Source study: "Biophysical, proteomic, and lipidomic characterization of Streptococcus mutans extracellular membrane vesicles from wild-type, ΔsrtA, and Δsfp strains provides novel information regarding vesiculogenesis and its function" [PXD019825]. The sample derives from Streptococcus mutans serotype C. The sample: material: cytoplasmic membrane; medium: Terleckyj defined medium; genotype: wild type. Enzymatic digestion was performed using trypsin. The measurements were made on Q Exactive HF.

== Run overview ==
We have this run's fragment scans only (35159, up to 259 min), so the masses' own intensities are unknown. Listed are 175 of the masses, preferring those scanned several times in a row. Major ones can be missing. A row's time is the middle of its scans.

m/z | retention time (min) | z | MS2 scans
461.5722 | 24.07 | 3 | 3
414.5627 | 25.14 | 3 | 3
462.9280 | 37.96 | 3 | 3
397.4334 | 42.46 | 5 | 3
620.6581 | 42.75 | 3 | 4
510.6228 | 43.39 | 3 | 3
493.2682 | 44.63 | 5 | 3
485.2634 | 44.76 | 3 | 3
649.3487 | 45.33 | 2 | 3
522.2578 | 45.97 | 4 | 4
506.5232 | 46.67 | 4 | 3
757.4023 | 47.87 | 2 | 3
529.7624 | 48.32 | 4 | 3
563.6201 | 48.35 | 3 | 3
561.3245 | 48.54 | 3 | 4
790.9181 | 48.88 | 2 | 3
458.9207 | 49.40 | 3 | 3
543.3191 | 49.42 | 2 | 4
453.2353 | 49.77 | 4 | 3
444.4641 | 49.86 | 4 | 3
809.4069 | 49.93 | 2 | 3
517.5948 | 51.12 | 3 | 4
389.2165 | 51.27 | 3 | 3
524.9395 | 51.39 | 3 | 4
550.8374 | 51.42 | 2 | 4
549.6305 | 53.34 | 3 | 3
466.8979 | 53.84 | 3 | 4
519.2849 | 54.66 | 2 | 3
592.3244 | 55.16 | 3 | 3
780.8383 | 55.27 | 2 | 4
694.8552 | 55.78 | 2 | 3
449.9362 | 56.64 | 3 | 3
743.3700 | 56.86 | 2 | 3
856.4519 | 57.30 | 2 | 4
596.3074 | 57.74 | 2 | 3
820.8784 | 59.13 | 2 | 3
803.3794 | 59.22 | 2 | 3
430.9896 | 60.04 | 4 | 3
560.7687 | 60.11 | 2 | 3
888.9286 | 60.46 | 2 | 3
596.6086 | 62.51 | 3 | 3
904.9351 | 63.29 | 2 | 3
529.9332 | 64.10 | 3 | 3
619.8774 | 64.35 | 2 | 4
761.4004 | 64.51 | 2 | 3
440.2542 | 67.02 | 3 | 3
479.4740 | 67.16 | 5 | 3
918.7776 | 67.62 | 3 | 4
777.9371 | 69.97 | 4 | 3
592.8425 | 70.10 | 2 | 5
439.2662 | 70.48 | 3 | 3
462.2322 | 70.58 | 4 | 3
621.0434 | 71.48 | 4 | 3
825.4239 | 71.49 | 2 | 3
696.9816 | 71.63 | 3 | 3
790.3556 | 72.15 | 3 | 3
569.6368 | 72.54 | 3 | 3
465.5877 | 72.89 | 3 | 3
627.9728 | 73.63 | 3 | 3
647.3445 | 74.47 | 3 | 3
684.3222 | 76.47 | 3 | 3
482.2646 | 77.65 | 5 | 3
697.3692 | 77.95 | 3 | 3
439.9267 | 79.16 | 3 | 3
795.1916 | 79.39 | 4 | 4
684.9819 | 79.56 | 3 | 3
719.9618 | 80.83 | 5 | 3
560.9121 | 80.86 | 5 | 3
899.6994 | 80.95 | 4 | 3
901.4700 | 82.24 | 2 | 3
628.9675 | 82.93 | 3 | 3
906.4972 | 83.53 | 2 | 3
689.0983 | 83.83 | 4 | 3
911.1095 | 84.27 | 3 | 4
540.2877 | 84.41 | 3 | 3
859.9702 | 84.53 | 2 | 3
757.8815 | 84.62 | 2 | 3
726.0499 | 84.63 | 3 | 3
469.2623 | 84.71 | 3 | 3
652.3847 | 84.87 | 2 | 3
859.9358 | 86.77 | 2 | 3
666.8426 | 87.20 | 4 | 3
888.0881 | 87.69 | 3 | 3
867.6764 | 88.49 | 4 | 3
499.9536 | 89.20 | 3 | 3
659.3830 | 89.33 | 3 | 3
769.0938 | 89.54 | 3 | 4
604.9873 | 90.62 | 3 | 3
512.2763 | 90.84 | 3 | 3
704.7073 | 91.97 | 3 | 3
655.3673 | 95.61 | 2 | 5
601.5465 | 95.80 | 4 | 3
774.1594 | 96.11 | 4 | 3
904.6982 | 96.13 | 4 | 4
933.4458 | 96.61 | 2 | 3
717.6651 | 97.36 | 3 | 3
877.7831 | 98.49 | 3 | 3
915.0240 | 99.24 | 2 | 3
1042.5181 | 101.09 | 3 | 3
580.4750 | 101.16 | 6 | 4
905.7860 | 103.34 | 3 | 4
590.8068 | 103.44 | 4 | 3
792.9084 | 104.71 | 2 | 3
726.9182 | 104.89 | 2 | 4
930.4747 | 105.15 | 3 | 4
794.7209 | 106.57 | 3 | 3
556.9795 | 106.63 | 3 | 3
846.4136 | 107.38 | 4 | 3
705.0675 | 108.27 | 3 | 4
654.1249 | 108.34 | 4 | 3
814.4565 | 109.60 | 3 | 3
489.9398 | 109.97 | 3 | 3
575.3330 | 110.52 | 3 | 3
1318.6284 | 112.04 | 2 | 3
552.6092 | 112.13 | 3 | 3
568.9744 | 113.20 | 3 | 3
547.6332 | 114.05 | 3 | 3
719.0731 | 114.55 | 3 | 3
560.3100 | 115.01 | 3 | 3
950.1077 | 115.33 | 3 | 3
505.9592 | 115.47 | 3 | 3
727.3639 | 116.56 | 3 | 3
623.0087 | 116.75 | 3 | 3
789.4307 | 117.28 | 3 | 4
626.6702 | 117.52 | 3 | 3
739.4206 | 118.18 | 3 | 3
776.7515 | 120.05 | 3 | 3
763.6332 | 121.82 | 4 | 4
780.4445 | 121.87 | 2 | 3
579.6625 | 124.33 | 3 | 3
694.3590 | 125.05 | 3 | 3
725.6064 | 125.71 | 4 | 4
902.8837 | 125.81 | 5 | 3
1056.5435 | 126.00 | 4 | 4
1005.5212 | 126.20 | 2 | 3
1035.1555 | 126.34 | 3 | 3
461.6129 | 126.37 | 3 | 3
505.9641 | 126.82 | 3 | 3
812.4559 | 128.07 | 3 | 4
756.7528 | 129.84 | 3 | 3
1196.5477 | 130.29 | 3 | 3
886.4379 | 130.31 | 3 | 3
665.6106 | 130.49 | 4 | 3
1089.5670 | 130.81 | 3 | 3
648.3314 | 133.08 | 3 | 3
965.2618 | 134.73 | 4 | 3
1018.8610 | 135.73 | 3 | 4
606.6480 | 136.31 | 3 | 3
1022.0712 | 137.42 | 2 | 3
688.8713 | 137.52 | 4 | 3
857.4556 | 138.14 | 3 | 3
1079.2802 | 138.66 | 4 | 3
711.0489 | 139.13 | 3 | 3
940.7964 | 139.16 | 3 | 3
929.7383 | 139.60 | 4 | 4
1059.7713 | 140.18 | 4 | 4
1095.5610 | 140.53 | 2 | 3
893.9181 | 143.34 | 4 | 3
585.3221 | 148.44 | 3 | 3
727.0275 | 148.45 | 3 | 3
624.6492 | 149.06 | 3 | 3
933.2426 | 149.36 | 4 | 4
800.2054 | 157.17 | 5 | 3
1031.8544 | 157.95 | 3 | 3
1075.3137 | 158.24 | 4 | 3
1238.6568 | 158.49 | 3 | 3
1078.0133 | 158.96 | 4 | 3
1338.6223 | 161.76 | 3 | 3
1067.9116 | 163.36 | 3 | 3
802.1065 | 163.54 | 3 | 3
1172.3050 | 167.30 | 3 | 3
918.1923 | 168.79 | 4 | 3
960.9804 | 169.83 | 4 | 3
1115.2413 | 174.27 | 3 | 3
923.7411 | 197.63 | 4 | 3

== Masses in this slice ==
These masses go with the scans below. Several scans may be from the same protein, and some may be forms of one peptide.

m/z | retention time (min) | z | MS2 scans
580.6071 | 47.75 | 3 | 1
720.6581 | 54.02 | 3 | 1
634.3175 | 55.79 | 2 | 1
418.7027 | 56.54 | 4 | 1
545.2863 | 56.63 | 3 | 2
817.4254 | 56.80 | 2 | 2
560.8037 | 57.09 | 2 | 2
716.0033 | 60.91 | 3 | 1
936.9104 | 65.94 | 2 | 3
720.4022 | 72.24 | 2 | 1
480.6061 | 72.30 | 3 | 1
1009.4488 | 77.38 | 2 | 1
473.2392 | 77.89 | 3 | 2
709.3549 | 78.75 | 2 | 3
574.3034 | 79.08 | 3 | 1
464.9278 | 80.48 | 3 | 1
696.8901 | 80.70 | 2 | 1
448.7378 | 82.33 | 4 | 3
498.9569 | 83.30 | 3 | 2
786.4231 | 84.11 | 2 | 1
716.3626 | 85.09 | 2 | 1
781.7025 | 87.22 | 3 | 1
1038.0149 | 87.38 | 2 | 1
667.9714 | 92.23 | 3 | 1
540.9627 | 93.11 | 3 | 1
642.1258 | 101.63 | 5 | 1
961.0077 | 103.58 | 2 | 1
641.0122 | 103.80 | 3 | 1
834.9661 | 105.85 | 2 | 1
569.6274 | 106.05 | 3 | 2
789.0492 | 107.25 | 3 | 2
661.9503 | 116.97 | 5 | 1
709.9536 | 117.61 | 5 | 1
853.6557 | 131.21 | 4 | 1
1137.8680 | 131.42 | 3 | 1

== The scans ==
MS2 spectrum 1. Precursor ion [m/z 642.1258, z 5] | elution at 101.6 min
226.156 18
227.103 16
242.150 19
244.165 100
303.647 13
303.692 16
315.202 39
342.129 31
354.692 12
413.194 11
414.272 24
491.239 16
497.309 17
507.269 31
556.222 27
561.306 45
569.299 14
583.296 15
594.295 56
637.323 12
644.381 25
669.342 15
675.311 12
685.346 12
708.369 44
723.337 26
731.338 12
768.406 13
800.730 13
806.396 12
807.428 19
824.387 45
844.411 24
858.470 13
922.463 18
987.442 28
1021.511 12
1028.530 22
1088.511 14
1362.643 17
Fragment matches:
* 244.165 = y2 +PK
* 315.202 = y3 +A
* 414.272 = y4 +V
* 561.306 = y5 +M[+15.9949]
* 708.369 = y6 +F
* 354.692 = y6++
* 807.428 = y7 +V
* 922.463 = y8 +D
* 1362.643 = y12
* 1021.511 = y18++
* 242.150 = b3 +ALG
* 1028.530 = b10
* 583.296 = b11++ +H
* 685.346 = b13++ +FG
* 800.730 = b22+++
* 226.156 = y2-H2O
* 497.309 = y5-CH4SO
* 858.470 = y8-CH4SO
* 227.103 = int(PE)
* 342.129 = int(PED)
* 413.194 = int(GFAH)
* 556.222 = int(PEDVD)
Candidate sequences:
- ALGFAHGFNIHFGYIKAPEDVDVFM[+15.9949]VAPK [0.90]

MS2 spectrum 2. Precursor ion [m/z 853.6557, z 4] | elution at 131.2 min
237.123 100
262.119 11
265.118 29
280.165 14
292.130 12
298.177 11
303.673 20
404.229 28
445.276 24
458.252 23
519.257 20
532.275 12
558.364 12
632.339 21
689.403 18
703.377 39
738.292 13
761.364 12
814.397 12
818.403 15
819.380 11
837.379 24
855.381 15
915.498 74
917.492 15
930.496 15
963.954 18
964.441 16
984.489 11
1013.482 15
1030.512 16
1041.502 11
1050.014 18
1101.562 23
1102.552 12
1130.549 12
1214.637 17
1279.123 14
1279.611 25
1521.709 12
Fragment matches:
* 404.229 = y3 +WAK
* 519.257 = y4 +D
* 632.339 = y5 +L
* 703.377 = y6 +A
* 930.496 = y8 +NI
* 1521.709 = y14
* 761.364 = y14++
* 818.403 = y15++ +N
* 963.954 = y17++ +YQ
* 1013.482 = y18++ +V
* 1130.549 = y20++ +YA
* 1279.123 = y23++ +PSL
* 265.118 = b2 +TY
* 855.381 = b8
* 837.379 = b8-H2O
* 237.123 = a2
* 262.119 = int(GFG)
* 280.165 = int(PSL-H2O)
* 292.130 = int(YQ)
* 298.177 = int(PSL)
* 532.275 = int(PSLYA)
Candidate sequences:
- TYTEGFGVPSLYAVYQNPTGNAENIALDWAK with a sodium ion in place of a proton (+21.982 Da) (unlocalised) [0.40]
- anything else [0.60]

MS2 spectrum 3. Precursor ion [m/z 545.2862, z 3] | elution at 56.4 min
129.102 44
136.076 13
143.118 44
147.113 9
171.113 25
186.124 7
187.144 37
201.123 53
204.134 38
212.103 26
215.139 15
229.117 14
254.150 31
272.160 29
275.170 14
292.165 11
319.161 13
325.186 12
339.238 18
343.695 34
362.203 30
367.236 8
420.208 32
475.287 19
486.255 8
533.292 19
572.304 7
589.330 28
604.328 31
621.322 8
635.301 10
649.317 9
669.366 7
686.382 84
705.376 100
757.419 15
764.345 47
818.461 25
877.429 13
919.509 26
Fragment matches:
* 147.113 = y1 +K
* 204.134 = y2 +G
* 275.170 = y3 +A
* 362.203 = y4 +S
* 475.287 = y5 +L
* 589.330 = y6 +N
* 686.382 = y7 +P
* 343.695 = y7++
* 757.419 = y8 +A
* 229.117 = b2 +DI
* 635.301 = b5 +YKD
* 764.345 = b6 +E
* 877.429 = b7 +I
* 129.102 = y1-H2O
* 186.124 = y2-H2O
* 572.304 = y6-NH3
* 201.123 = a2
* 212.103 = int(PN)
* 292.165 = int(YK)
* 325.186 = int(PNL)
* 486.255 = int(KDEI)
* 136.076 = Imm-Y
Candidate sequences:
- DIYKDEIAPNLSAGK [0.99]
Probable second peptide in the scan: GLTITAITDGK, 2+, precursor 545.31. Ions: b2 171.113, b3 272.160, y3 319.161, y4 420.208, y5 533.292, y6 604.328, y7 705.376, y8 818.461, y9 919.509

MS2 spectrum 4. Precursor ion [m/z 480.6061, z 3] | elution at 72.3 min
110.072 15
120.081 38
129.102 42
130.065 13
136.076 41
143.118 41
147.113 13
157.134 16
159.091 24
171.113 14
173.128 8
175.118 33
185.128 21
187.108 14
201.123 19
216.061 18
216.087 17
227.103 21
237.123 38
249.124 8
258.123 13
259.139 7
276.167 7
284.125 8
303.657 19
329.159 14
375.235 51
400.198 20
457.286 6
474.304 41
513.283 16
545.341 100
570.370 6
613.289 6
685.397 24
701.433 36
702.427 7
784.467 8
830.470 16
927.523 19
Fragment matches:
* 175.118 = y1 +R
* 276.167 = y2 +T
* 375.235 = y3 +V
* 474.304 = y4 +V
* 545.341 = y5 +A
* 701.433 = y7 +GV
* 830.470 = y8 +E
* 927.523 = y9 +P
* 185.128 = b2 +IA
* 513.283 = b5 +AWA
* 259.139 = y2-NH3
* 157.134 = a2
* 143.118 = int(VA-CO)
* 171.113 = int(VA)
* 173.128 = int(VT-CO)
* 201.123 = int(VT)
* 227.103 = int(PE)
* 258.123 = int(AW)
* 284.125 = int(PEG)
* 329.159 = int(AAW)
* 400.198 = int(AAWA)
* 159.091 = Imm-W
Candidate sequences:
- IAAWAPEGVAVVTR [0.99]
Probable second peptide in the scan: TYEFLVDLGRPK, 3+, precursor 479.93. Ions: y1 147.113, y4 457.286, y5 570.370, y6 685.397, y7 784.467

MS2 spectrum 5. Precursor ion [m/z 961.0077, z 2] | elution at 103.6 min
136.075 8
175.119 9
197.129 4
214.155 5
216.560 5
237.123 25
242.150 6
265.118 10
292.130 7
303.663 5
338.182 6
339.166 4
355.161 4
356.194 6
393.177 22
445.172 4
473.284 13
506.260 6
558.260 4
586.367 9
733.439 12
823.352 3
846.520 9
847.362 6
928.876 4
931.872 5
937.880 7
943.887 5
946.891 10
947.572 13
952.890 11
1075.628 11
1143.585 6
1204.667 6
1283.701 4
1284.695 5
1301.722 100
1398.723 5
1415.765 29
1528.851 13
Fragment matches:
* 175.119 = y1 +R
* 473.284 = y5
* 586.367 = y6 +L
* 733.439 = y7 +F
* 846.520 = y8 +L
* 947.572 = y9 +T
* 1075.628 = y10 +Q
* 1204.667 = y11 +E
* 1301.722 = y12 +P
* 1415.765 = y13 +N
* 1528.851 = y14 +L
* 265.118 = b2 +TY
* 393.177 = b3 +Q
* 506.260 = b4 +L
* 1283.701 = y12-H2O
* 1284.695 = y12-NH3
* 237.123 = a2
* 214.155 = int(QL-CO)
* 242.150 = int(QL)
* 292.130 = int(YQ)
* 355.161 = int(PEQ)
* 356.194 = int(QLN)
* 136.075 = Imm-Y
Candidate sequences:
- TYQLNPEQTLFLGGLAR [0.90]

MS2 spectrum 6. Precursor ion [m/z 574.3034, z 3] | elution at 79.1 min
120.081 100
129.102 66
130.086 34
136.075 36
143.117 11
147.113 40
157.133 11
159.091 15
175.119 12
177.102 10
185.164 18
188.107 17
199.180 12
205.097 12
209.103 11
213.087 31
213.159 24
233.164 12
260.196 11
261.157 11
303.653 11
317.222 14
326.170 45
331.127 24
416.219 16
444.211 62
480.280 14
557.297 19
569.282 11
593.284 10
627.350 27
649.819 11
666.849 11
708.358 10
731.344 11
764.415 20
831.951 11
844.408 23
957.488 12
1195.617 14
Fragment matches:
* 147.113 = y1 +K
* 260.196 = y2 +I
* 480.280 = y4 +GY
* 627.350 = y5 +F
* 764.415 = y6 +H
* 1195.617 = y10
* 666.849 = y11++ +H
* 844.408 = b8
* 957.488 = b9 +I
* 649.819 = b12++ +HFG
* 731.344 = b13++ +Y
* 129.102 = y1-H2O
* 130.086 = y1-NH3
* 143.117 = a2
* 177.102 = int(GF-CO)
* 205.097 = int(GF)
* 209.103 = int(AH)
* 120.081 = Imm-F
* 136.075 = Imm-Y
Candidate sequences:
- LGFAHGFNIHFGYIK [0.99]

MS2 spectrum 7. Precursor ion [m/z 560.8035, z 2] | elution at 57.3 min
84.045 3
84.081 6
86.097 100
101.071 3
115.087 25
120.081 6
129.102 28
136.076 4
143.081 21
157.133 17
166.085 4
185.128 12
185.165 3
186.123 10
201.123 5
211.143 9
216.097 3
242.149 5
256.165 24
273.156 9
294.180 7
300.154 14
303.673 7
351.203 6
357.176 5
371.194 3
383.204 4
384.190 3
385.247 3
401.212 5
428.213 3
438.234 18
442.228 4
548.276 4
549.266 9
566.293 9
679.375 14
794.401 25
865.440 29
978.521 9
Fragment matches:
* 166.085 = y1 +F
* 294.180 = y2 +K
* 351.203 = y3 +G
* 438.234 = y4 +S
* 566.293 = y5 +Q
* 679.375 = y6 +I
* 794.401 = y7 +D
* 865.440 = y8 +A
* 978.521 = y9 +L
* 143.081 = b2 +AA
* 256.165 = b3 +L
* 442.228 = b5 +AD
* 548.276 = y5-H2O
* 549.266 = y5-NH3
* 115.087 = a2
* 157.133 = int(AL-CO)
* 185.128 = int(AL)
* 186.123 = int(GK)
* 216.097 = int(QS)
* 242.149 = int(IQ)
* 273.156 = int(SGK)
* 300.154 = int(LAD)
* 357.176 = int(DIQ)
* 371.194 = int(ALAD)
* 401.212 = int(QSGK)
* 428.213 = int(ADIQ)
* 84.045 = Imm-Q-NH3
* 84.081 = Imm-K-NH3
* 86.097 = Imm-L/I
* 101.071 = Imm-Q
* 120.081 = Imm-F
Candidate sequences:
- AALADIQSGKF [0.99]

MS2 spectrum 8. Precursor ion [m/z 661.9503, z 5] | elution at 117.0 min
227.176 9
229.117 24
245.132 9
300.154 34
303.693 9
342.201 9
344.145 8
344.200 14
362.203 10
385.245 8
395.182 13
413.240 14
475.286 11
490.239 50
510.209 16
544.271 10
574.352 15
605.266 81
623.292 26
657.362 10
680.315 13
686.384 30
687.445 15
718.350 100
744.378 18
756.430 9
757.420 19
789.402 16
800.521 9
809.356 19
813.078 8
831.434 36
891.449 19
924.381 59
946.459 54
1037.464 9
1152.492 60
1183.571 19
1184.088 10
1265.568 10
Fragment matches:
* 362.203 = y4
* 475.286 = y5 +L
* 686.384 = y7 +PN
* 757.420 = y8 +A
* 789.402 = y21+++
* 813.078 = y22+++ +A
* 300.154 = b3 +LAD
* 413.240 = b4 +I
* 657.362 = b6 +IM
* 756.430 = b7 +V
* 385.245 = a4
Candidate sequences:
- LADIIMVLAPDEIQKDIYKDEIAPNLSAGK, carrying a sodium ion in place of a proton (+21.982 Da) at an undetermined site [0.40]
- anything else [0.60]

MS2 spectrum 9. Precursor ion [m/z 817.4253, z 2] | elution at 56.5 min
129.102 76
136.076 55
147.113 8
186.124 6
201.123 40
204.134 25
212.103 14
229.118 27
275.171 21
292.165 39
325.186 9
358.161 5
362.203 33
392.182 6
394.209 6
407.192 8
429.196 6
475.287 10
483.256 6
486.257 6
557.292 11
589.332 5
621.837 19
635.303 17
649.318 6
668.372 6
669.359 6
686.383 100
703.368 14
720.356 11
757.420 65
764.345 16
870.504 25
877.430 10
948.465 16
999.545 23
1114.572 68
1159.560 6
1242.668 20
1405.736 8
Same neutral mass as scan 3, in a different charge state and at about the same time. Recurring here: that scan's y1, y2, y3, y4, y5, y6, y7 and y8.
Fragment matches:
* 147.113 = y1 +K
* 204.134 = y2 +G
* 275.171 = y3 +A
* 362.203 = y4 +S
* 475.287 = y5 +L
* 589.332 = y6 +N
* 686.383 = y7 +P
* 757.420 = y8 +A
* 870.504 = y9 +I
* 999.545 = y10 +E
* 1114.572 = y11 +D
* 1242.668 = y12 +K
* 621.837 = y12++
* 1405.736 = y13 +Y
* 703.368 = y13++
* 229.118 = b2 +DI
* 392.182 = b3 +Y
* 635.303 = b5 +KD
* 764.345 = b6 +E
* 877.430 = b7 +I
* 948.465 = b8 +A
* 1159.560 = b10 +PN
* 129.102 = y1-H2O
* 186.124 = y2-H2O
* 668.372 = y7-H2O
* 669.359 = y7-NH3
* 201.123 = a2
* 212.103 = int(PN)
* 292.165 = int(YK)
* 325.186 = int(PNL)
* 358.161 = int(DEI)
* 407.192 = int(YKD)
* 429.196 = int(DEIA)
* 483.256 = int(PNLSA)
* 486.257 = int(KDEI)
* 136.076 = Imm-Y
Candidate sequences:
- DIYKDEIAPNLSAGK [0.99]

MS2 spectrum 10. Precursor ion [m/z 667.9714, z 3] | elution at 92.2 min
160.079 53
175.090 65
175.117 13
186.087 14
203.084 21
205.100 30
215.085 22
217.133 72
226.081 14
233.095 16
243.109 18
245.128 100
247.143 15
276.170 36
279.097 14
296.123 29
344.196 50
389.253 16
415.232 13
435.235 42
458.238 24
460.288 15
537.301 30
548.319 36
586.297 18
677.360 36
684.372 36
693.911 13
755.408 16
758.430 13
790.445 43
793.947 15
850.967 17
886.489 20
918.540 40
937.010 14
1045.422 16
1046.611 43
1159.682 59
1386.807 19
Fragment matches:
* 296.123 = y2 +YN
* 537.301 = y4 +KI
* 684.372 = y5 +F
* 755.408 = y6 +A
* 203.084 = b2 +AM
* 279.097 = y2-NH3
* 175.090 = a2
Candidate sequences:
- AMPFVNQNDDDAFKIYN [0.90]
Probable second peptide in the scan: MTANAENILQKLELPYR, 3+, precursor 668.69. Ions: y1 175.117, b2 233.095, y3 435.235, y4 548.319, y5 677.360, y6 790.445, y7 918.540, y9 1159.682, y11 1386.807

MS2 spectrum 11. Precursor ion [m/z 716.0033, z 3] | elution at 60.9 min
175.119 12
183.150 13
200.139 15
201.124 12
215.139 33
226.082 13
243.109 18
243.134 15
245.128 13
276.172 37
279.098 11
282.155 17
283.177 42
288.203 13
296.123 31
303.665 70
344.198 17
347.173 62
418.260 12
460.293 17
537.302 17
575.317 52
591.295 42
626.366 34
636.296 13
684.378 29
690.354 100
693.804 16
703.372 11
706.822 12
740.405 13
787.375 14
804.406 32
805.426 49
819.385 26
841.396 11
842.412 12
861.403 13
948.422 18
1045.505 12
Compared with scan 10, this peptide measures about 144.10 Da heavier. The peaks in common include scan 10's y2 and y4. Shifted by that mass: that scan's b2 to 347.173 (b3 here).
Fragment matches:
* 296.123 = y2 +YN
* 537.302 = y4 +KI
* 200.139 = b2 +KA
* 347.173 = b3 +M[+15.9949]
* 591.295 = b5 +PF
* 804.406 = b7 +VN
* 279.098 = y2-NH3
* 283.177 = b3-CH4SO
* 626.366 = b6-CH4SO
* 740.405 = b7-CH4SO
* 787.375 = b7-NH3
* 344.198 = int(PFV)
* 460.293 = int(AFKI)
Candidate sequences:
- KAM[+15.9949]PFVNQNDDDAFKIYN [0.90]

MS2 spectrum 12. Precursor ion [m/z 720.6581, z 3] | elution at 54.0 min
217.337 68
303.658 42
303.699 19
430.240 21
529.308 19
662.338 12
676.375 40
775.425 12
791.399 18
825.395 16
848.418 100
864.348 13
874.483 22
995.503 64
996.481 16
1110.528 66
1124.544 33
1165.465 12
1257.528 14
Fragment matches:
* 430.240 = y4
* 529.308 = y5 +V
* 676.375 = y6 +F
* 791.399 = y7 +D
* 848.418 = y8 +G
* 995.503 = y9 +F
* 1124.544 = y10 +E
* 864.348 = b7
* 1165.465 = b10 +TAE
Candidate sequences:
- MRQSC[+57.0215]SNTAEFGDFVTGPR [0.90]

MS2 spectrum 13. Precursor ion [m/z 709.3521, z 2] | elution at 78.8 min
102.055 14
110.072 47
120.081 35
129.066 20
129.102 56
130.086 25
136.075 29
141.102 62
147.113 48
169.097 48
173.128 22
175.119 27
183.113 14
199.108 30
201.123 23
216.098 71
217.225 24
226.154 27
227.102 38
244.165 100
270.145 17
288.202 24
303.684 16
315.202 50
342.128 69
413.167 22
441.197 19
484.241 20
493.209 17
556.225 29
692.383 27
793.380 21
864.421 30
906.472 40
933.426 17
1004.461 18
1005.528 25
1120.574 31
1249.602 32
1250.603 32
Fragment matches:
* 147.113 = y1 +K
* 244.165 = y2 +P
* 315.202 = y3 +A
* 692.383 = y6 +FMV
* 906.472 = y8 +DV
* 1005.528 = y9 +V
* 1120.574 = y10 +D
* 1249.602 = y11 +E
* 169.097 = b2 +AP
* 413.167 = b4 +ED
* 129.102 = y1-H2O
* 130.086 = y1-NH3
* 226.154 = y2-H2O
* 141.102 = a2
* 270.145 = a3
* 199.108 = int(PE-CO)
* 227.102 = int(PE)
* 342.128 = int(PED)
* 441.197 = int(PEDV)
* 493.209 = int(DVFM)
* 556.225 = int(PEDVD)
* 102.055 = Imm-E
* 120.081 = Imm-F
* 1250.603 = y11 M+1
Candidate sequences:
- APEDVDVFMVAPK [0.99]

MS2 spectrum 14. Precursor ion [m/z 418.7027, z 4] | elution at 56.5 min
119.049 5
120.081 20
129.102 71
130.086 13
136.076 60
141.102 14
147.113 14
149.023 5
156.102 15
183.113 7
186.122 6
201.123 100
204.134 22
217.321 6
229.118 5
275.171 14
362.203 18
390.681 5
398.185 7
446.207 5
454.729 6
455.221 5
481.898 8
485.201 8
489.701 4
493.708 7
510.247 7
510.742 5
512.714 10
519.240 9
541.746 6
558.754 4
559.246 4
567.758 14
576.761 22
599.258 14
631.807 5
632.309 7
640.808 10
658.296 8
Fragment matches: -
Candidate sequences: no peptide assigned

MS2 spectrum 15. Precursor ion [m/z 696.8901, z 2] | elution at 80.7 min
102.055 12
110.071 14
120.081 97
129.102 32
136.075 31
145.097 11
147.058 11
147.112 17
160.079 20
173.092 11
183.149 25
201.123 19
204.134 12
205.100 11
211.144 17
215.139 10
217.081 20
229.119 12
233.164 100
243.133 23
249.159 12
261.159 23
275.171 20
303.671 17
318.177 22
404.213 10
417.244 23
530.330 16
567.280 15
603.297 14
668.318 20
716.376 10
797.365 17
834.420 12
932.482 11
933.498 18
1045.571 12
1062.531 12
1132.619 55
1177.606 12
Fragment matches:
* 147.112 = y1 +K
* 318.177 = y3 +GN
* 417.244 = y4 +V
* 530.330 = y5 +L
* 261.159 = b2 +FI
* 1132.619 = b11
* 129.102 = y1-H2O
* 233.164 = a2
* 201.123 = int(IS)
* 229.119 = int(DL)
* 120.081 = Imm-F
Candidate sequences:
- FISSSDLLLVGNK [0.99]

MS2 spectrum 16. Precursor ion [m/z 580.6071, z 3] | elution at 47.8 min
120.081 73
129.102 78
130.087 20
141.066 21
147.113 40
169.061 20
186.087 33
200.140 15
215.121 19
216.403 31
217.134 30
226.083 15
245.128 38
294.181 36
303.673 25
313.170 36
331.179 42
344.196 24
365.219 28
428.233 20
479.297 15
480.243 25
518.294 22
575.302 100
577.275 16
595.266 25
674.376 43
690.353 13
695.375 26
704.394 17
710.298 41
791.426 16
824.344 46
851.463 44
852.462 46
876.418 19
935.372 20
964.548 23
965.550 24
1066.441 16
Fragment matches:
* 147.113 = y1 +K
* 294.181 = y2 +F
* 365.219 = y3 +A
* 480.243 = y4 +D
* 595.266 = y5 +D
* 710.298 = y6 +D
* 824.344 = y7 +N
* 1066.441 = y9 +NQ
* 200.140 = b2 +KA
* 331.179 = b3 +M
* 428.233 = b4 +P
* 575.302 = b5 +F
* 674.376 = b6 +V
* 129.102 = y1-H2O
* 130.087 = y1-NH3
* 935.372 = y8-NH3
* 313.170 = b3-H2O
* 217.134 = int(PF-CO)
* 245.128 = int(PF)
* 344.196 = int(PFV)
* 120.081 = Imm-F
Candidate sequences:
- KAMPFVNQNDDDAFK [0.99]
Probable second peptide in the scan: ANLNNM[+15.9949]VIGVSEGFKK, 3+, precursor 579.64. Ions: b2 186.087, y4 479.297, y6 695.375, y8 851.463, y9 964.548

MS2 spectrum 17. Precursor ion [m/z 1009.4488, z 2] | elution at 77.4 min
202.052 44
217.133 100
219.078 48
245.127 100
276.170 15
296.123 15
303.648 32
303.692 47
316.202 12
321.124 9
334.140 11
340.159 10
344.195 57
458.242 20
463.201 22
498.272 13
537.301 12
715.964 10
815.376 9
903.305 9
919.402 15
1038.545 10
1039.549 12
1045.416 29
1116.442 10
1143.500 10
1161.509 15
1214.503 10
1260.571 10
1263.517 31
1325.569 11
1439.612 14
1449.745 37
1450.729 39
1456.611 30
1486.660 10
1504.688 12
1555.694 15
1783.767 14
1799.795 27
Relative to scan 10, this peptide measures about 15.99 Da heavier. Recurring here: scan 10's y2 and y4. Moved by the same mass: scan 10's b2 to 219.078.
Fragment matches:
* 296.123 = y2 +YN
* 537.301 = y4 +KI
* 1214.503 = y10
* 1456.611 = y12 +NQ
* 1555.694 = y13 +V
* 1799.795 = y15 +PF
* 219.078 = b2 +AM[+15.9949]
* 463.201 = b4 +PF
* 1263.517 = b11
* 1325.569 = y11-NH3
* 1439.612 = y12-NH3
* 498.272 = b5-CH4SO
* 334.140 = int(DAF)
* 344.195 = int(PFV)
Candidate sequences:
- AM[+15.9949]PFVNQNDDDAFKIYN [0.90]

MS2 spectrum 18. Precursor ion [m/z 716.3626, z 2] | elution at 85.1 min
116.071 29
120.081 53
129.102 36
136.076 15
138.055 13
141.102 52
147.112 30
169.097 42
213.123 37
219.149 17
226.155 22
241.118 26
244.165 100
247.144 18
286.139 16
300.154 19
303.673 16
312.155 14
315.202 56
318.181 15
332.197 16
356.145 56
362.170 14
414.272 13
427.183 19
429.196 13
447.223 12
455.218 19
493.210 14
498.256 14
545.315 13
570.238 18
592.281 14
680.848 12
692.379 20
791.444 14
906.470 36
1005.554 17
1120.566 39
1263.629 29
Against scan 13, this peptide measures about 14.02 Da heavier. Recurring here: that scan's b2, y1, y2, y3, y6, y8 and y10. Moved by the same mass: that scan's b4 to 427.183, y11 to 1263.629.
Fragment matches:
* 147.112 = y1 +K
* 244.165 = y2 +P
* 315.202 = y3 +A
* 414.272 = y4 +V
* 545.315 = y5 +M
* 692.379 = y6 +F
* 791.444 = y7 +V
* 906.470 = y8 +D
* 1005.554 = y9 +V
* 1120.566 = y10 +D
* 1263.629 = y11 +E[+14.0157]
* 680.848 = y12++ +P
* 169.097 = b2 +AP
* 312.155 = b3 +E[+14.0157]
* 427.183 = b4 +D
* 129.102 = y1-H2O
* 226.155 = y2-H2O
* 141.102 = a2
* 213.123 = int(PE[+14.0157]-CO)
* 219.149 = int(VF-CO)
* 241.118 = int(PE[+14.0157])
* 247.144 = int(VF)
* 356.145 = int(PE[+14.0157]D)
* 362.170 = int(DVF)
* 429.196 = int(DVDV)
* 493.210 = int(DVFM)
* 570.238 = int(PE[+14.0157]DVD)
* 120.081 = Imm-F
Candidate sequences:
- APE[+14.0157]DVDVFMVAPK [0.90]

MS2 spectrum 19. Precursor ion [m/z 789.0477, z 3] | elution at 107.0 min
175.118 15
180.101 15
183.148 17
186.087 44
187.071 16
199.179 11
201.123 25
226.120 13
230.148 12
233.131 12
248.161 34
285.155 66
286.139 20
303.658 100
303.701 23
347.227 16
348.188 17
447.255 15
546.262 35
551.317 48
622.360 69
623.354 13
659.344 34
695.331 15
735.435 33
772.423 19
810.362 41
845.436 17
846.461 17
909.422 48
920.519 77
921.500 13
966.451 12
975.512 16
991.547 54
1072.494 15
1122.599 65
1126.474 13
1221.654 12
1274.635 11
Fragment matches: -
Candidate sequences: unidentified

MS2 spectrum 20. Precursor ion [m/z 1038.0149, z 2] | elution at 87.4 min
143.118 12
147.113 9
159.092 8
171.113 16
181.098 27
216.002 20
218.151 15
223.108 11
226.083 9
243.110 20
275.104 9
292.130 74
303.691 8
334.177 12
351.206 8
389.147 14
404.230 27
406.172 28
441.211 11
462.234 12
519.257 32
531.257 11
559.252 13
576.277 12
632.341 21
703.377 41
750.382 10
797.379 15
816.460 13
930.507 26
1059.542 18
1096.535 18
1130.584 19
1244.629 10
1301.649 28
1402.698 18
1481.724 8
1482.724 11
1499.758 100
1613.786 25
Fragment matches:
* 147.113 = y1 +K
* 218.151 = y2 +A
* 404.230 = y3 +W
* 519.257 = y4 +D
* 632.341 = y5 +L
* 703.377 = y6 +A
* 816.460 = y7 +I
* 930.507 = y8 +N
* 1059.542 = y9 +E
* 1130.584 = y10 +A
* 1244.629 = y11 +N
* 1301.649 = y12 +G
* 1402.698 = y13 +T
* 1499.758 = y14 +P
* 750.382 = y14++
* 1613.786 = y15 +N
* 171.113 = b2 +AV
* 334.177 = b3 +Y
* 462.234 = b4 +Q
* 576.277 = b5 +N
* 1482.724 = y14-NH3
* 559.252 = b5-NH3
* 143.118 = a2
* 243.110 = int(QN)
* 292.130 = int(YQ)
* 406.172 = int(YQN)
* 441.211 = int(QNPT)
* 159.092 = Imm-W
Candidate sequences:
- AVYQNPTGNAENIALDWAK [0.99]

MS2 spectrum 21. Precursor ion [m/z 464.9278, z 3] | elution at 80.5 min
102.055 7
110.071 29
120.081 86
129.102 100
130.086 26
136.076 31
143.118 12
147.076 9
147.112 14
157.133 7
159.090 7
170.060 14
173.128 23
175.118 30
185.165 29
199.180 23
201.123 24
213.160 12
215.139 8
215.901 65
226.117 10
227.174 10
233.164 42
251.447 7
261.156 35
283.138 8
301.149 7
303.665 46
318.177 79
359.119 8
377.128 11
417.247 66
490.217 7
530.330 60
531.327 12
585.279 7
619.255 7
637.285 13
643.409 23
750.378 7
The same neutral mass as scan 15, in a different charge state and at about the same time. Recurring here: that scan's b2, y1, y3, y4 and y5.
Fragment matches:
* 147.112 = y1 +K
* 318.177 = y3 +GN
* 417.247 = y4 +V
* 530.330 = y5 +L
* 643.409 = y6 +L
* 261.156 = b2 +FI
* 637.285 = b6
* 750.378 = b7 +L
* 129.102 = y1-H2O
* 130.086 = y1-NH3
* 301.149 = y3-NH3
* 233.164 = a2
* 173.128 = int(IS-CO)
* 185.165 = int(LV-CO)
* 199.180 = int(LL-CO)
* 201.123 = int(IS)
* 213.160 = int(LV)
* 227.174 = int(LL)
* 377.128 = int(SSSD)
* 120.081 = Imm-F
Candidate sequences:
- FISSSDLLLVGNK [0.99]

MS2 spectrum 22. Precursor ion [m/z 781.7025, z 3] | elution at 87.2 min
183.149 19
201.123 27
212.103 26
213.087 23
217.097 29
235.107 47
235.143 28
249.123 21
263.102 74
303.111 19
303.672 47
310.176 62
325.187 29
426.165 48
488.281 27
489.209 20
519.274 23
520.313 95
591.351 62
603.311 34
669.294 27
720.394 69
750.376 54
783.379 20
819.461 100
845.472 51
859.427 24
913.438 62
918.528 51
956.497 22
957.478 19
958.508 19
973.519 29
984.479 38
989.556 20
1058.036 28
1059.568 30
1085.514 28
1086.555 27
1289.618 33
Fragment matches:
* 488.281 = y4
* 603.311 = y5 +D
* 750.376 = y6 +F
* 913.438 = y7 +Y
* 984.479 = y8 +A
* 1085.514 = y9 +T
* 1289.618 = y11 +GF
* 263.102 = b2 +FD
* 426.165 = b3 +Y
* 235.107 = a2
Candidate sequences:
- FDYVTGDKQGFTAYFDNNLK [0.99]

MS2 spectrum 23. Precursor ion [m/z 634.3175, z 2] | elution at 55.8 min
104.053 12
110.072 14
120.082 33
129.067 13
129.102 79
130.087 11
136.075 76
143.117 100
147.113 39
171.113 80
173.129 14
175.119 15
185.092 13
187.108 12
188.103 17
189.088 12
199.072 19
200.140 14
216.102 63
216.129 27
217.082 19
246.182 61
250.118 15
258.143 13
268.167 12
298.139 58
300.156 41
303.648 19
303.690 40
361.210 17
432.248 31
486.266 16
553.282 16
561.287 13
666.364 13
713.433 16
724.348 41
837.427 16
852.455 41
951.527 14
Fragment matches:
* 147.113 = y1 +K
* 246.182 = y2 +V
* 361.210 = y3 +D
* 432.248 = y4 +A
* 561.287 = y5 +E
* 724.348 = y6 +Y
* 837.427 = y7 +L
* 171.113 = b2 +AV
* 300.156 = b3 +E
* 129.102 = y1-H2O
* 130.087 = y1-NH3
* 143.117 = a2
* 104.053 = Imm-M
* 136.075 = Imm-Y
Candidate sequences:
- AVEMLYEADVK [0.99]

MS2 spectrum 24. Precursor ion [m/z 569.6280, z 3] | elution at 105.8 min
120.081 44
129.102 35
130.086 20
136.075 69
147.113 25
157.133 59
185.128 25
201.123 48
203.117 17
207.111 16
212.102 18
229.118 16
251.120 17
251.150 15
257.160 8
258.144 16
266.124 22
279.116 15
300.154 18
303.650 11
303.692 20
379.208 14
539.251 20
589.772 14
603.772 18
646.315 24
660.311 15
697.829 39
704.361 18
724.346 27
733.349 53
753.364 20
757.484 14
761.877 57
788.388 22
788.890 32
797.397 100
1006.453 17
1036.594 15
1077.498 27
Fragment matches:
* 147.113 = y1 +K
* 704.361 = y12++
* 761.877 = y13++ +D
* 797.397 = y14++ +A
* 185.128 = b2 +LA
* 300.154 = b3 +D
* 129.102 = y1-H2O
* 130.086 = y1-NH3
* 257.160 = y2-H2O
* 258.144 = y2-NH3
* 753.364 = y13-NH3++
* 788.388 = y14-H2O++
* 157.133 = a2
* 788.890 = y14-H2O++ M+1
Candidate sequences:
- LADIIMVLAPDEIQK + a calcium ion in place of two protons (+37.947 Da) (site open) [0.40]
- anything else [0.60]

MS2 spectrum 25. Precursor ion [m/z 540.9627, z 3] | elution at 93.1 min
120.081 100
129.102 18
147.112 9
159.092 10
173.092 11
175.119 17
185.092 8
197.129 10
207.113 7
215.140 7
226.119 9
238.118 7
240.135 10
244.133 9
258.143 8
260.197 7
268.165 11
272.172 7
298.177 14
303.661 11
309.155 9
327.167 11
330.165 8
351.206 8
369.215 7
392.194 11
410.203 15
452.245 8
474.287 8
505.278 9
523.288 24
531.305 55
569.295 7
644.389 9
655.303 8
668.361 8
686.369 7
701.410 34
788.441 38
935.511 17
Fragment matches:
* 175.119 = y1 +R
* 474.287 = y3 +WI
* 531.305 = y4 +G
* 644.389 = y5 +L
* 701.410 = y6 +G
* 351.206 = y6++
* 788.441 = y7 +S
* 935.511 = y8 +F
* 258.143 = b2 +EK
* 686.369 = b6
* 240.135 = b2-H2O
* 569.295 = b5-H2O
* 668.361 = b6-H2O
* 330.165 = int(TDL)
* 120.081 = Imm-F
* 159.092 = Imm-W
Candidate sequences:
- EKTDLVFSGLGWIR [0.99]

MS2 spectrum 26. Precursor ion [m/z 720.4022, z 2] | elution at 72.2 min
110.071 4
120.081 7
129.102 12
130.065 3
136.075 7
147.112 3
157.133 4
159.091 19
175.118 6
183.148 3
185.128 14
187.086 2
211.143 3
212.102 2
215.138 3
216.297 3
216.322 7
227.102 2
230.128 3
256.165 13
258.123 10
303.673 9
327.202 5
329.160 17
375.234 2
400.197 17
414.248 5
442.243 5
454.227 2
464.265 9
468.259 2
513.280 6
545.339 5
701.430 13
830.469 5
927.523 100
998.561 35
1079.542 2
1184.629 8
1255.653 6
Same neutral mass as scan 4, in a different charge state and at about the same time. The peaks in common include that scan's b2, b5, y1, y3, y5, y7, y8 and y9.
Fragment matches:
* 175.118 = y1 +R
* 375.234 = y3 +VT
* 545.339 = y5 +AV
* 701.430 = y7 +GV
* 830.469 = y8 +E
* 927.523 = y9 +P
* 464.265 = y9++
* 998.561 = y10 +A
* 1184.629 = y11 +W
* 185.128 = b2 +IA
* 256.165 = b3 +A
* 442.243 = b4 +W
* 513.280 = b5 +A
* 157.133 = a2
* 414.248 = a4
* 227.102 = int(PE)
* 230.128 = int(AW-CO)
* 258.123 = int(AW)
* 327.202 = int(GVAV)
* 329.160 = int(AAW)
* 400.197 = int(AAWA)
* 454.227 = int(PEGVA)
* 159.091 = Imm-W
Candidate sequences:
- IAAWAPEGVAVVTR [0.99]

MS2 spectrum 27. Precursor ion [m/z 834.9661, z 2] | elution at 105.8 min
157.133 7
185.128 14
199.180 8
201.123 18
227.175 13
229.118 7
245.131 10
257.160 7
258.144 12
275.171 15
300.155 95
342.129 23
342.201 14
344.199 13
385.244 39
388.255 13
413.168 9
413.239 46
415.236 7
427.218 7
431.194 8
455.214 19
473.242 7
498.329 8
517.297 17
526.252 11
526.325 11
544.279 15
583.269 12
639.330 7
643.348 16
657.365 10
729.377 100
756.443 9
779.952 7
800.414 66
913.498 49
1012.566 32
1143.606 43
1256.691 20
Fragment matches:
* 275.171 = y2 +QK
* 388.255 = y3 +I
* 517.297 = y4 +E
* 729.377 = y6 +PD
* 800.414 = y7 +A
* 913.498 = y8 +L
* 1012.566 = y9 +V
* 1143.606 = y10 +M
* 1256.691 = y11 +I
* 185.128 = b2 +LA
* 300.155 = b3 +D
* 413.239 = b4 +I
* 526.325 = b5 +I
* 657.365 = b6 +M
* 257.160 = y2-H2O
* 258.144 = y2-NH3
* 157.133 = a2
* 385.244 = a4
* 498.329 = a5
* 199.180 = int(II-CO)
* 201.123 = int(DI-CO)
* 227.175 = int(II)
* 229.118 = int(DI)
* 245.131 = int(IM)
* 342.129 = int(PDE)
* 342.201 = int(DII)
* 344.199 = int(IMV)
* 413.168 = int(APDE)
* 415.236 = int(MVLA)
* 455.214 = int(PDEI)
* 473.242 = int(DIIM)
* 583.269 = int(PDEIQ)
Candidate sequences:
- LADIIMVLAPDEIQK [0.99]

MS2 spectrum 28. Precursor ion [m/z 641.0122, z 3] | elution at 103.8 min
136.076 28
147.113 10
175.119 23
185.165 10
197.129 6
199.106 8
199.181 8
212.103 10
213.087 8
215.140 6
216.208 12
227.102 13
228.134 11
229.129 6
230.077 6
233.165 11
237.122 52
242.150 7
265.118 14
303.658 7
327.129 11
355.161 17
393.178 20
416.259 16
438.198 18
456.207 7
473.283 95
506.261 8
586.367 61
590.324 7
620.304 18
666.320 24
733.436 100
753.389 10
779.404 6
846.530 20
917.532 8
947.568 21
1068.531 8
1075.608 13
The same neutral mass as scan 5, in a different charge state and at about the same time. Recurring here: scan 5's b2, b3, b4, y1, y5, y6, y7 and y9.
Fragment matches:
* 175.119 = y1 +R
* 416.259 = y4 +GLA
* 473.283 = y5 +G
* 586.367 = y6 +L
* 733.436 = y7 +F
* 947.568 = y9 +TL
* 265.118 = b2 +TY
* 393.178 = b3 +Q
* 506.261 = b4 +L
* 620.304 = b5 +N
* 229.129 = y2-NH3
* 237.122 = a2
* 197.129 = int(TL-H2O)
* 199.106 = int(PE-CO)
* 212.103 = int(NP)
* 215.140 = int(TL)
* 227.102 = int(PE)
* 228.134 = int(LN)
* 242.150 = int(QL)
* 355.161 = int(PEQ)
* 456.207 = int(PEQT)
* 136.076 = Imm-Y
Candidate sequences:
- TYQLNPEQTLFLGGLAR [0.99]

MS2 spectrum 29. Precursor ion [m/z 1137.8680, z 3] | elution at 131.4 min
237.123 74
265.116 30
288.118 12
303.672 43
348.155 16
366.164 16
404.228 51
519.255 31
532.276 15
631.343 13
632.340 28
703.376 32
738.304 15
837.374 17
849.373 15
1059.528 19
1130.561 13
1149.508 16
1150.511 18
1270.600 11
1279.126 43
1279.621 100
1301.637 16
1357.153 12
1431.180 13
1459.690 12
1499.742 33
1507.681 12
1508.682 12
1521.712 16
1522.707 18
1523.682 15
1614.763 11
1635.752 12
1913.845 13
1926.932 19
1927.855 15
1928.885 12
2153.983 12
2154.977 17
Fragment matches: -
Candidate sequences: no confident match

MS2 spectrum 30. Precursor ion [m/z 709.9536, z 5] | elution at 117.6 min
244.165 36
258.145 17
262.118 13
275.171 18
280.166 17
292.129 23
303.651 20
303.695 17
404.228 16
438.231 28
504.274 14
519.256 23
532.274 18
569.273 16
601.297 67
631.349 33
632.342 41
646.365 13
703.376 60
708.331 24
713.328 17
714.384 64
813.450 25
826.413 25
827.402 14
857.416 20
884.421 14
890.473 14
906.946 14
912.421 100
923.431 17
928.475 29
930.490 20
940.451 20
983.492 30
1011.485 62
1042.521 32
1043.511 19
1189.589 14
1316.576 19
Compared with scan 20, this peptide measures about 1470.72 Da heavier. Shared peaks include scan 20's y3, y4, y5 and y6.
Fragment matches:
* 404.228 = y3 +WAK
* 519.256 = y4 +D
* 632.342 = y5 +L
* 703.376 = y6 +A
* 708.331 = b6
* 912.421 = b8 +FG
* 1011.485 = b9 +V
* 1042.521 = y9-NH3
* 884.421 = a8
* 983.492 = a9
* 262.118 = int(GFG)
* 532.274 = int(PSLYA)
* 631.349 = int(PSLYAV)
Candidate sequences:
- RTYTEGFGVPSLYAVYQNPTGNAENIALDWAK [0.90]

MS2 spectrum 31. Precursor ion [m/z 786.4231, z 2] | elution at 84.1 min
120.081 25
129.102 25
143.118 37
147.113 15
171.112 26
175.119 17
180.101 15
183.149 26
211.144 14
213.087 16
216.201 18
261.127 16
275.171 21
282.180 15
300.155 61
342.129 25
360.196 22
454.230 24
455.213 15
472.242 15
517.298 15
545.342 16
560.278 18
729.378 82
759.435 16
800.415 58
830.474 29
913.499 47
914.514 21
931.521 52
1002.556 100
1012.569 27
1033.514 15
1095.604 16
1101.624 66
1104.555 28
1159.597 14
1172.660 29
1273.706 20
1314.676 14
Compared with scan 27, this peptide measures about 97.09 Da lighter. Shared peaks include that scan's y2, y4, y6, y7, y8 and y9. Shifted by that mass: scan 27's b6 to 560.278 (b5 here), y11 to 1159.597 (y10 here).
Fragment matches:
* 147.113 = y1 +K
* 275.171 = y2 +Q
* 517.298 = y4 +EI
* 729.378 = y6 +PD
* 800.415 = y7 +A
* 913.499 = y8 +L
* 1012.569 = y9 +V
* 1159.597 = y10 +M[+15.9949]
* 300.155 = b3 +ADI
* 560.278 = b5 +IM[+15.9949]
* 129.102 = y1-H2O
* 1095.604 = y10-CH4SO
* 282.180 = int(LAP)
* 342.129 = int(PDE)
* 360.196 = int(IM[+15.9949]V)
* 455.213 = int(PDEI)
Candidate sequences:
- ADIIM[+15.9949]VLAPDEIQK [0.99]

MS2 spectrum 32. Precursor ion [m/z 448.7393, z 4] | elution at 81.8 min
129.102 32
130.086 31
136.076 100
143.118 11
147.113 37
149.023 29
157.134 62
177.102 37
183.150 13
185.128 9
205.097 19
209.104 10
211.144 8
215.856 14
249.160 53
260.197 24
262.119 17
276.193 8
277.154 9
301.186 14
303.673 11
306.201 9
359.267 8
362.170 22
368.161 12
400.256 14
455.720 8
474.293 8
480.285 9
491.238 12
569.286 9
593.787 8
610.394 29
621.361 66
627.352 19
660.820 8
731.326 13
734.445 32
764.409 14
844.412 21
Compared with scan 6, this peptide measures about 71.04 Da heavier. Shared peaks include scan 6's y1, y2, y4, y5 and y6.
Fragment matches:
* 147.113 = y1 +K
* 260.197 = y2 +I
* 480.285 = y4 +GY
* 627.352 = y5 +F
* 764.409 = y6 +H
* 185.128 = b2 +AL
* 129.102 = y1-H2O
* 130.086 = y1-NH3
* 157.134 = a2
* 368.161 = int(FGY)
* 136.076 = Imm-Y
Candidate sequences:
- ALGFAHGFNIHFGYIK [0.90]

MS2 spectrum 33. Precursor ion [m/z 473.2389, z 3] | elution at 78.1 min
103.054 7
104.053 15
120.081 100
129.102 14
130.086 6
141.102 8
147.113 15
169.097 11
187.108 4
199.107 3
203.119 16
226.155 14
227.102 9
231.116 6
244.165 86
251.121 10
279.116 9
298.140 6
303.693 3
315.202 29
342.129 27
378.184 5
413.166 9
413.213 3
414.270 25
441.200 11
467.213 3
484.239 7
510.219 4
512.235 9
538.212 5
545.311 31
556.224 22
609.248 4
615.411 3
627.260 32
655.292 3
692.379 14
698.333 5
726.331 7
The same neutral mass as scan 13, in a different charge state. Recurring here: scan 13's b2, b4, y1, y2, y3 and y6.
Fragment matches:
* 147.113 = y1 +K
* 244.165 = y2 +P
* 315.202 = y3 +A
* 414.270 = y4 +V
* 545.311 = y5 +M
* 692.379 = y6 +F
* 169.097 = b2 +AP
* 298.140 = b3 +E
* 413.166 = b4 +D
* 512.235 = b5 +V
* 627.260 = b6 +D
* 726.331 = b7 +V
* 129.102 = y1-H2O
* 130.086 = y1-NH3
* 226.155 = y2-H2O
* 609.248 = b6-H2O
* 141.102 = a2
* 484.239 = a5
* 698.333 = a7
* 199.107 = int(PE-CO)
* 203.119 = int(MV-CO)
* 227.102 = int(PE)
* 231.116 = int(MV)
* 251.121 = int(FM-CO)
* 279.116 = int(FM)
* 342.129 = int(PED)
* 378.184 = int(VFM)
* 441.200 = int(PEDV)
* 556.224 = int(PEDVD)
* 655.292 = int(PEDVDV)
* 104.053 = Imm-M
* 120.081 = Imm-F
Candidate sequences:
- APEDVDVFMVAPK [0.99]

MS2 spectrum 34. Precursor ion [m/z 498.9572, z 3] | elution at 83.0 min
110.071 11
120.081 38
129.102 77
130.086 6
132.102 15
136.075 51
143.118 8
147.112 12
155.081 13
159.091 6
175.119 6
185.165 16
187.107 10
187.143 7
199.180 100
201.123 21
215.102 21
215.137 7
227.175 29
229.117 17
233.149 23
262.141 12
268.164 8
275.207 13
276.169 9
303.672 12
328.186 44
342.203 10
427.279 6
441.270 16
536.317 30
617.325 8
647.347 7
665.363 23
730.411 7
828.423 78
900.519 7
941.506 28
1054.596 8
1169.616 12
Fragment matches:
* 147.112 = y1 +K
* 275.207 = y2 +K
* 536.317 = y5 +GGF
* 665.363 = y6 +E
* 828.423 = y7 +Y
* 941.506 = y8 +I
* 1054.596 = y9 +L
* 1169.616 = y10 +D
* 227.175 = b2 +LI
* 441.270 = b4 +VD
* 129.102 = y1-H2O
* 130.086 = y1-NH3
* 647.347 = y6-H2O
* 199.180 = a2
* 187.107 = int(VD-CO)
* 201.123 = int(DL-CO)
* 215.102 = int(VD)
* 229.117 = int(DL)
* 276.169 = int(FK)
* 328.186 = int(IVD)
* 342.203 = int(DLI)
* 120.081 = Imm-F
* 136.075 = Imm-Y
Candidate sequences:
- LIVDLIYEGGFKK [0.99]

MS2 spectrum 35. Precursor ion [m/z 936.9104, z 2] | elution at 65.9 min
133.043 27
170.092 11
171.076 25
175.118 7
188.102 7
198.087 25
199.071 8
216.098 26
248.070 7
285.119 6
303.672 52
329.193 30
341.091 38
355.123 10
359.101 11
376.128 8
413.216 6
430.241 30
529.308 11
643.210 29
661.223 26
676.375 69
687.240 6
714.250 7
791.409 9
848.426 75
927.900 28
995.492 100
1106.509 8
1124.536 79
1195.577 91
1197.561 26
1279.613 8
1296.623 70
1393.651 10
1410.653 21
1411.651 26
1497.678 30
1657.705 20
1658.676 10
Compared with scan 12, the neutral mass is about 287.15 Da lighter. Recurring here: that scan's y4, y5, y6, y7, y8, y9 and y10.
Fragment matches:
* 175.118 = y1 +R
* 329.193 = y3 +GP
* 430.241 = y4 +T
* 529.308 = y5 +V
* 676.375 = y6 +F
* 791.409 = y7 +D
* 848.426 = y8 +G
* 995.492 = y9 +F
* 1124.536 = y10 +E
* 1195.577 = y11 +A
* 1296.623 = y12 +T
* 1410.653 = y13 +N
* 1497.678 = y14 +S
* 1657.705 = y15 +C[+57.0215]
* 216.098 = b2 +QS
* 376.128 = b3 +C[+57.0215]
* 413.216 = y4-NH3
* 1393.651 = y13-NH3
* 198.087 = b2-H2O
* 199.071 = b2-NH3
* 359.101 = b3-NH3
* 661.223 = b6-NH3
* 188.102 = a2
* 927.900 = precursor-H2O++
* 248.070 = int(SC[+57.0215])
* 133.043 = Imm-C(cam)
* 1411.651 = y13 M+1
Candidate sequences:
- QSC[+57.0215]SNTAEFGDFVTGPR [0.99]

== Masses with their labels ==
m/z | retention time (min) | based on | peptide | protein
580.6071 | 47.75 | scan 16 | KAMPFVNQNDDDAFK | ilvC
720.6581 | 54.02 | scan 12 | MRQSC[+57.0215]SNTAEFGDFVTGPR | ilvC
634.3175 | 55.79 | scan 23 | AVEMLYEADVK | ilvC
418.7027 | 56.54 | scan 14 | unassigned | -
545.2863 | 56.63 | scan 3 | DIYKDEIAPNLSAGK | ilvC
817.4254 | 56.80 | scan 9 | DIYKDEIAPNLSAGK | ilvC
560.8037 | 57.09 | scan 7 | AALADIQSGKF | ilvC
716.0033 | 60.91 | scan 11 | KAM[+15.9949]PFVNQNDDDAFKIYN | ilvC
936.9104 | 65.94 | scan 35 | QSC[+57.0215]SNTAEFGDFVTGPR | ilvC
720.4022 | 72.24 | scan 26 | IAAWAPEGVAVVTR | GTP-binding protein (Q8DSI4)
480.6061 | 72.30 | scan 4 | IAAWAPEGVAVVTR | GTP-binding protein (Q8DSI4)
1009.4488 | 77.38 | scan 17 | AM[+15.9949]PFVNQNDDDAFKIYN | ilvC
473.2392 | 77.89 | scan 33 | APEDVDVFMVAPK | ilvC
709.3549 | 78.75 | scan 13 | APEDVDVFMVAPK | ilvC
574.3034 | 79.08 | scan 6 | LGFAHGFNIHFGYIK | ilvC
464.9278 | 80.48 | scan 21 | FISSSDLLLVGNK | GTP-binding protein (Q8DSI4)
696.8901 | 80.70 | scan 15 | FISSSDLLLVGNK | GTP-binding protein (Q8DSI4)
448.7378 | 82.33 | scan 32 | ALGFAHGFNIHFGYIK | ilvC
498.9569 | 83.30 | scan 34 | LIVDLIYEGGFKK | ilvC
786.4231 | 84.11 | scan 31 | ADIIM[+15.9949]VLAPDEIQK | ilvC
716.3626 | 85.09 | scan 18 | APE[+14.0157]DVDVFMVAPK | ilvC
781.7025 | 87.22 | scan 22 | FDYVTGDKQGFTAYFDNNLK | GTP-binding protein (Q8DSI4)
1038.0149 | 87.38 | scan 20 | AVYQNPTGNAENIALDWAK | ilvC
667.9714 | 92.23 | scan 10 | AMPFVNQNDDDAFKIYN | ilvC
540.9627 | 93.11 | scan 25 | EKTDLVFSGLGWIR | GTP-binding protein (Q8DSI4)
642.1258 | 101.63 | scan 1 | ALGFAHGFNIHFGYIKAPEDVDVFM[+15.9949]VAPK | ilvC
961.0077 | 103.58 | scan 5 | TYQLNPEQTLFLGGLAR | GTP-binding protein (Q8DSI4)
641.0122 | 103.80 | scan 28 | TYQLNPEQTLFLGGLAR | GTP-binding protein (Q8DSI4)
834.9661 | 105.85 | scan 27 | LADIIMVLAPDEIQK | ilvC
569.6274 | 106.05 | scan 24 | LADIIMVLAPDEIQK with a calcium ion in place of two protons (+37.947 Da); the site is not settled (only a guess) | ilvC, if the peptide is right
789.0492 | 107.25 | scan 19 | unassigned | -
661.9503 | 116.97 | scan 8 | LADIIMVLAPDEIQKDIYKDEIAPNLSAGK + a sodium ion in place of a proton (+21.982 Da) (site open) (only a guess) | ilvC, if the peptide is right
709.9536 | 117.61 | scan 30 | RTYTEGFGVPSLYAVYQNPTGNAENIALDWAK | ilvC
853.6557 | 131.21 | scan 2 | TYTEGFGVPSLYAVYQNPTGNAENIALDWAK and a sodium ion in place of a proton (+21.982 Da), position not fixed by the fragments (only a guess) | ilvC, if the peptide is right
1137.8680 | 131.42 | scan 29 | unassigned | -

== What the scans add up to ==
- Scans 1, 3, 6, 7, 9, 10, 11, 12, 13, 16, 17, 18, 20, 23, 27, 30, 31, 32, 33, 34 and 35: 17 peptides of Ketol-acid reductoisomerase (NADP(+)) (ilvC, Q8DW43). These scans cover residues 2-12, 73-131, 139-170, 234-265, 277-287 and 323-340 of its 340 residues. Scans 2, 8 and 24 may belong here too.
- Scans 4, 5, 15, 21, 22, 25, 26 and 28: 5 peptides of GTP-binding protein (SMU_1801c, Q8DSI4). These scans cover residues 96-108, 251-287, 331-344 and 351-364 of its 368 residues.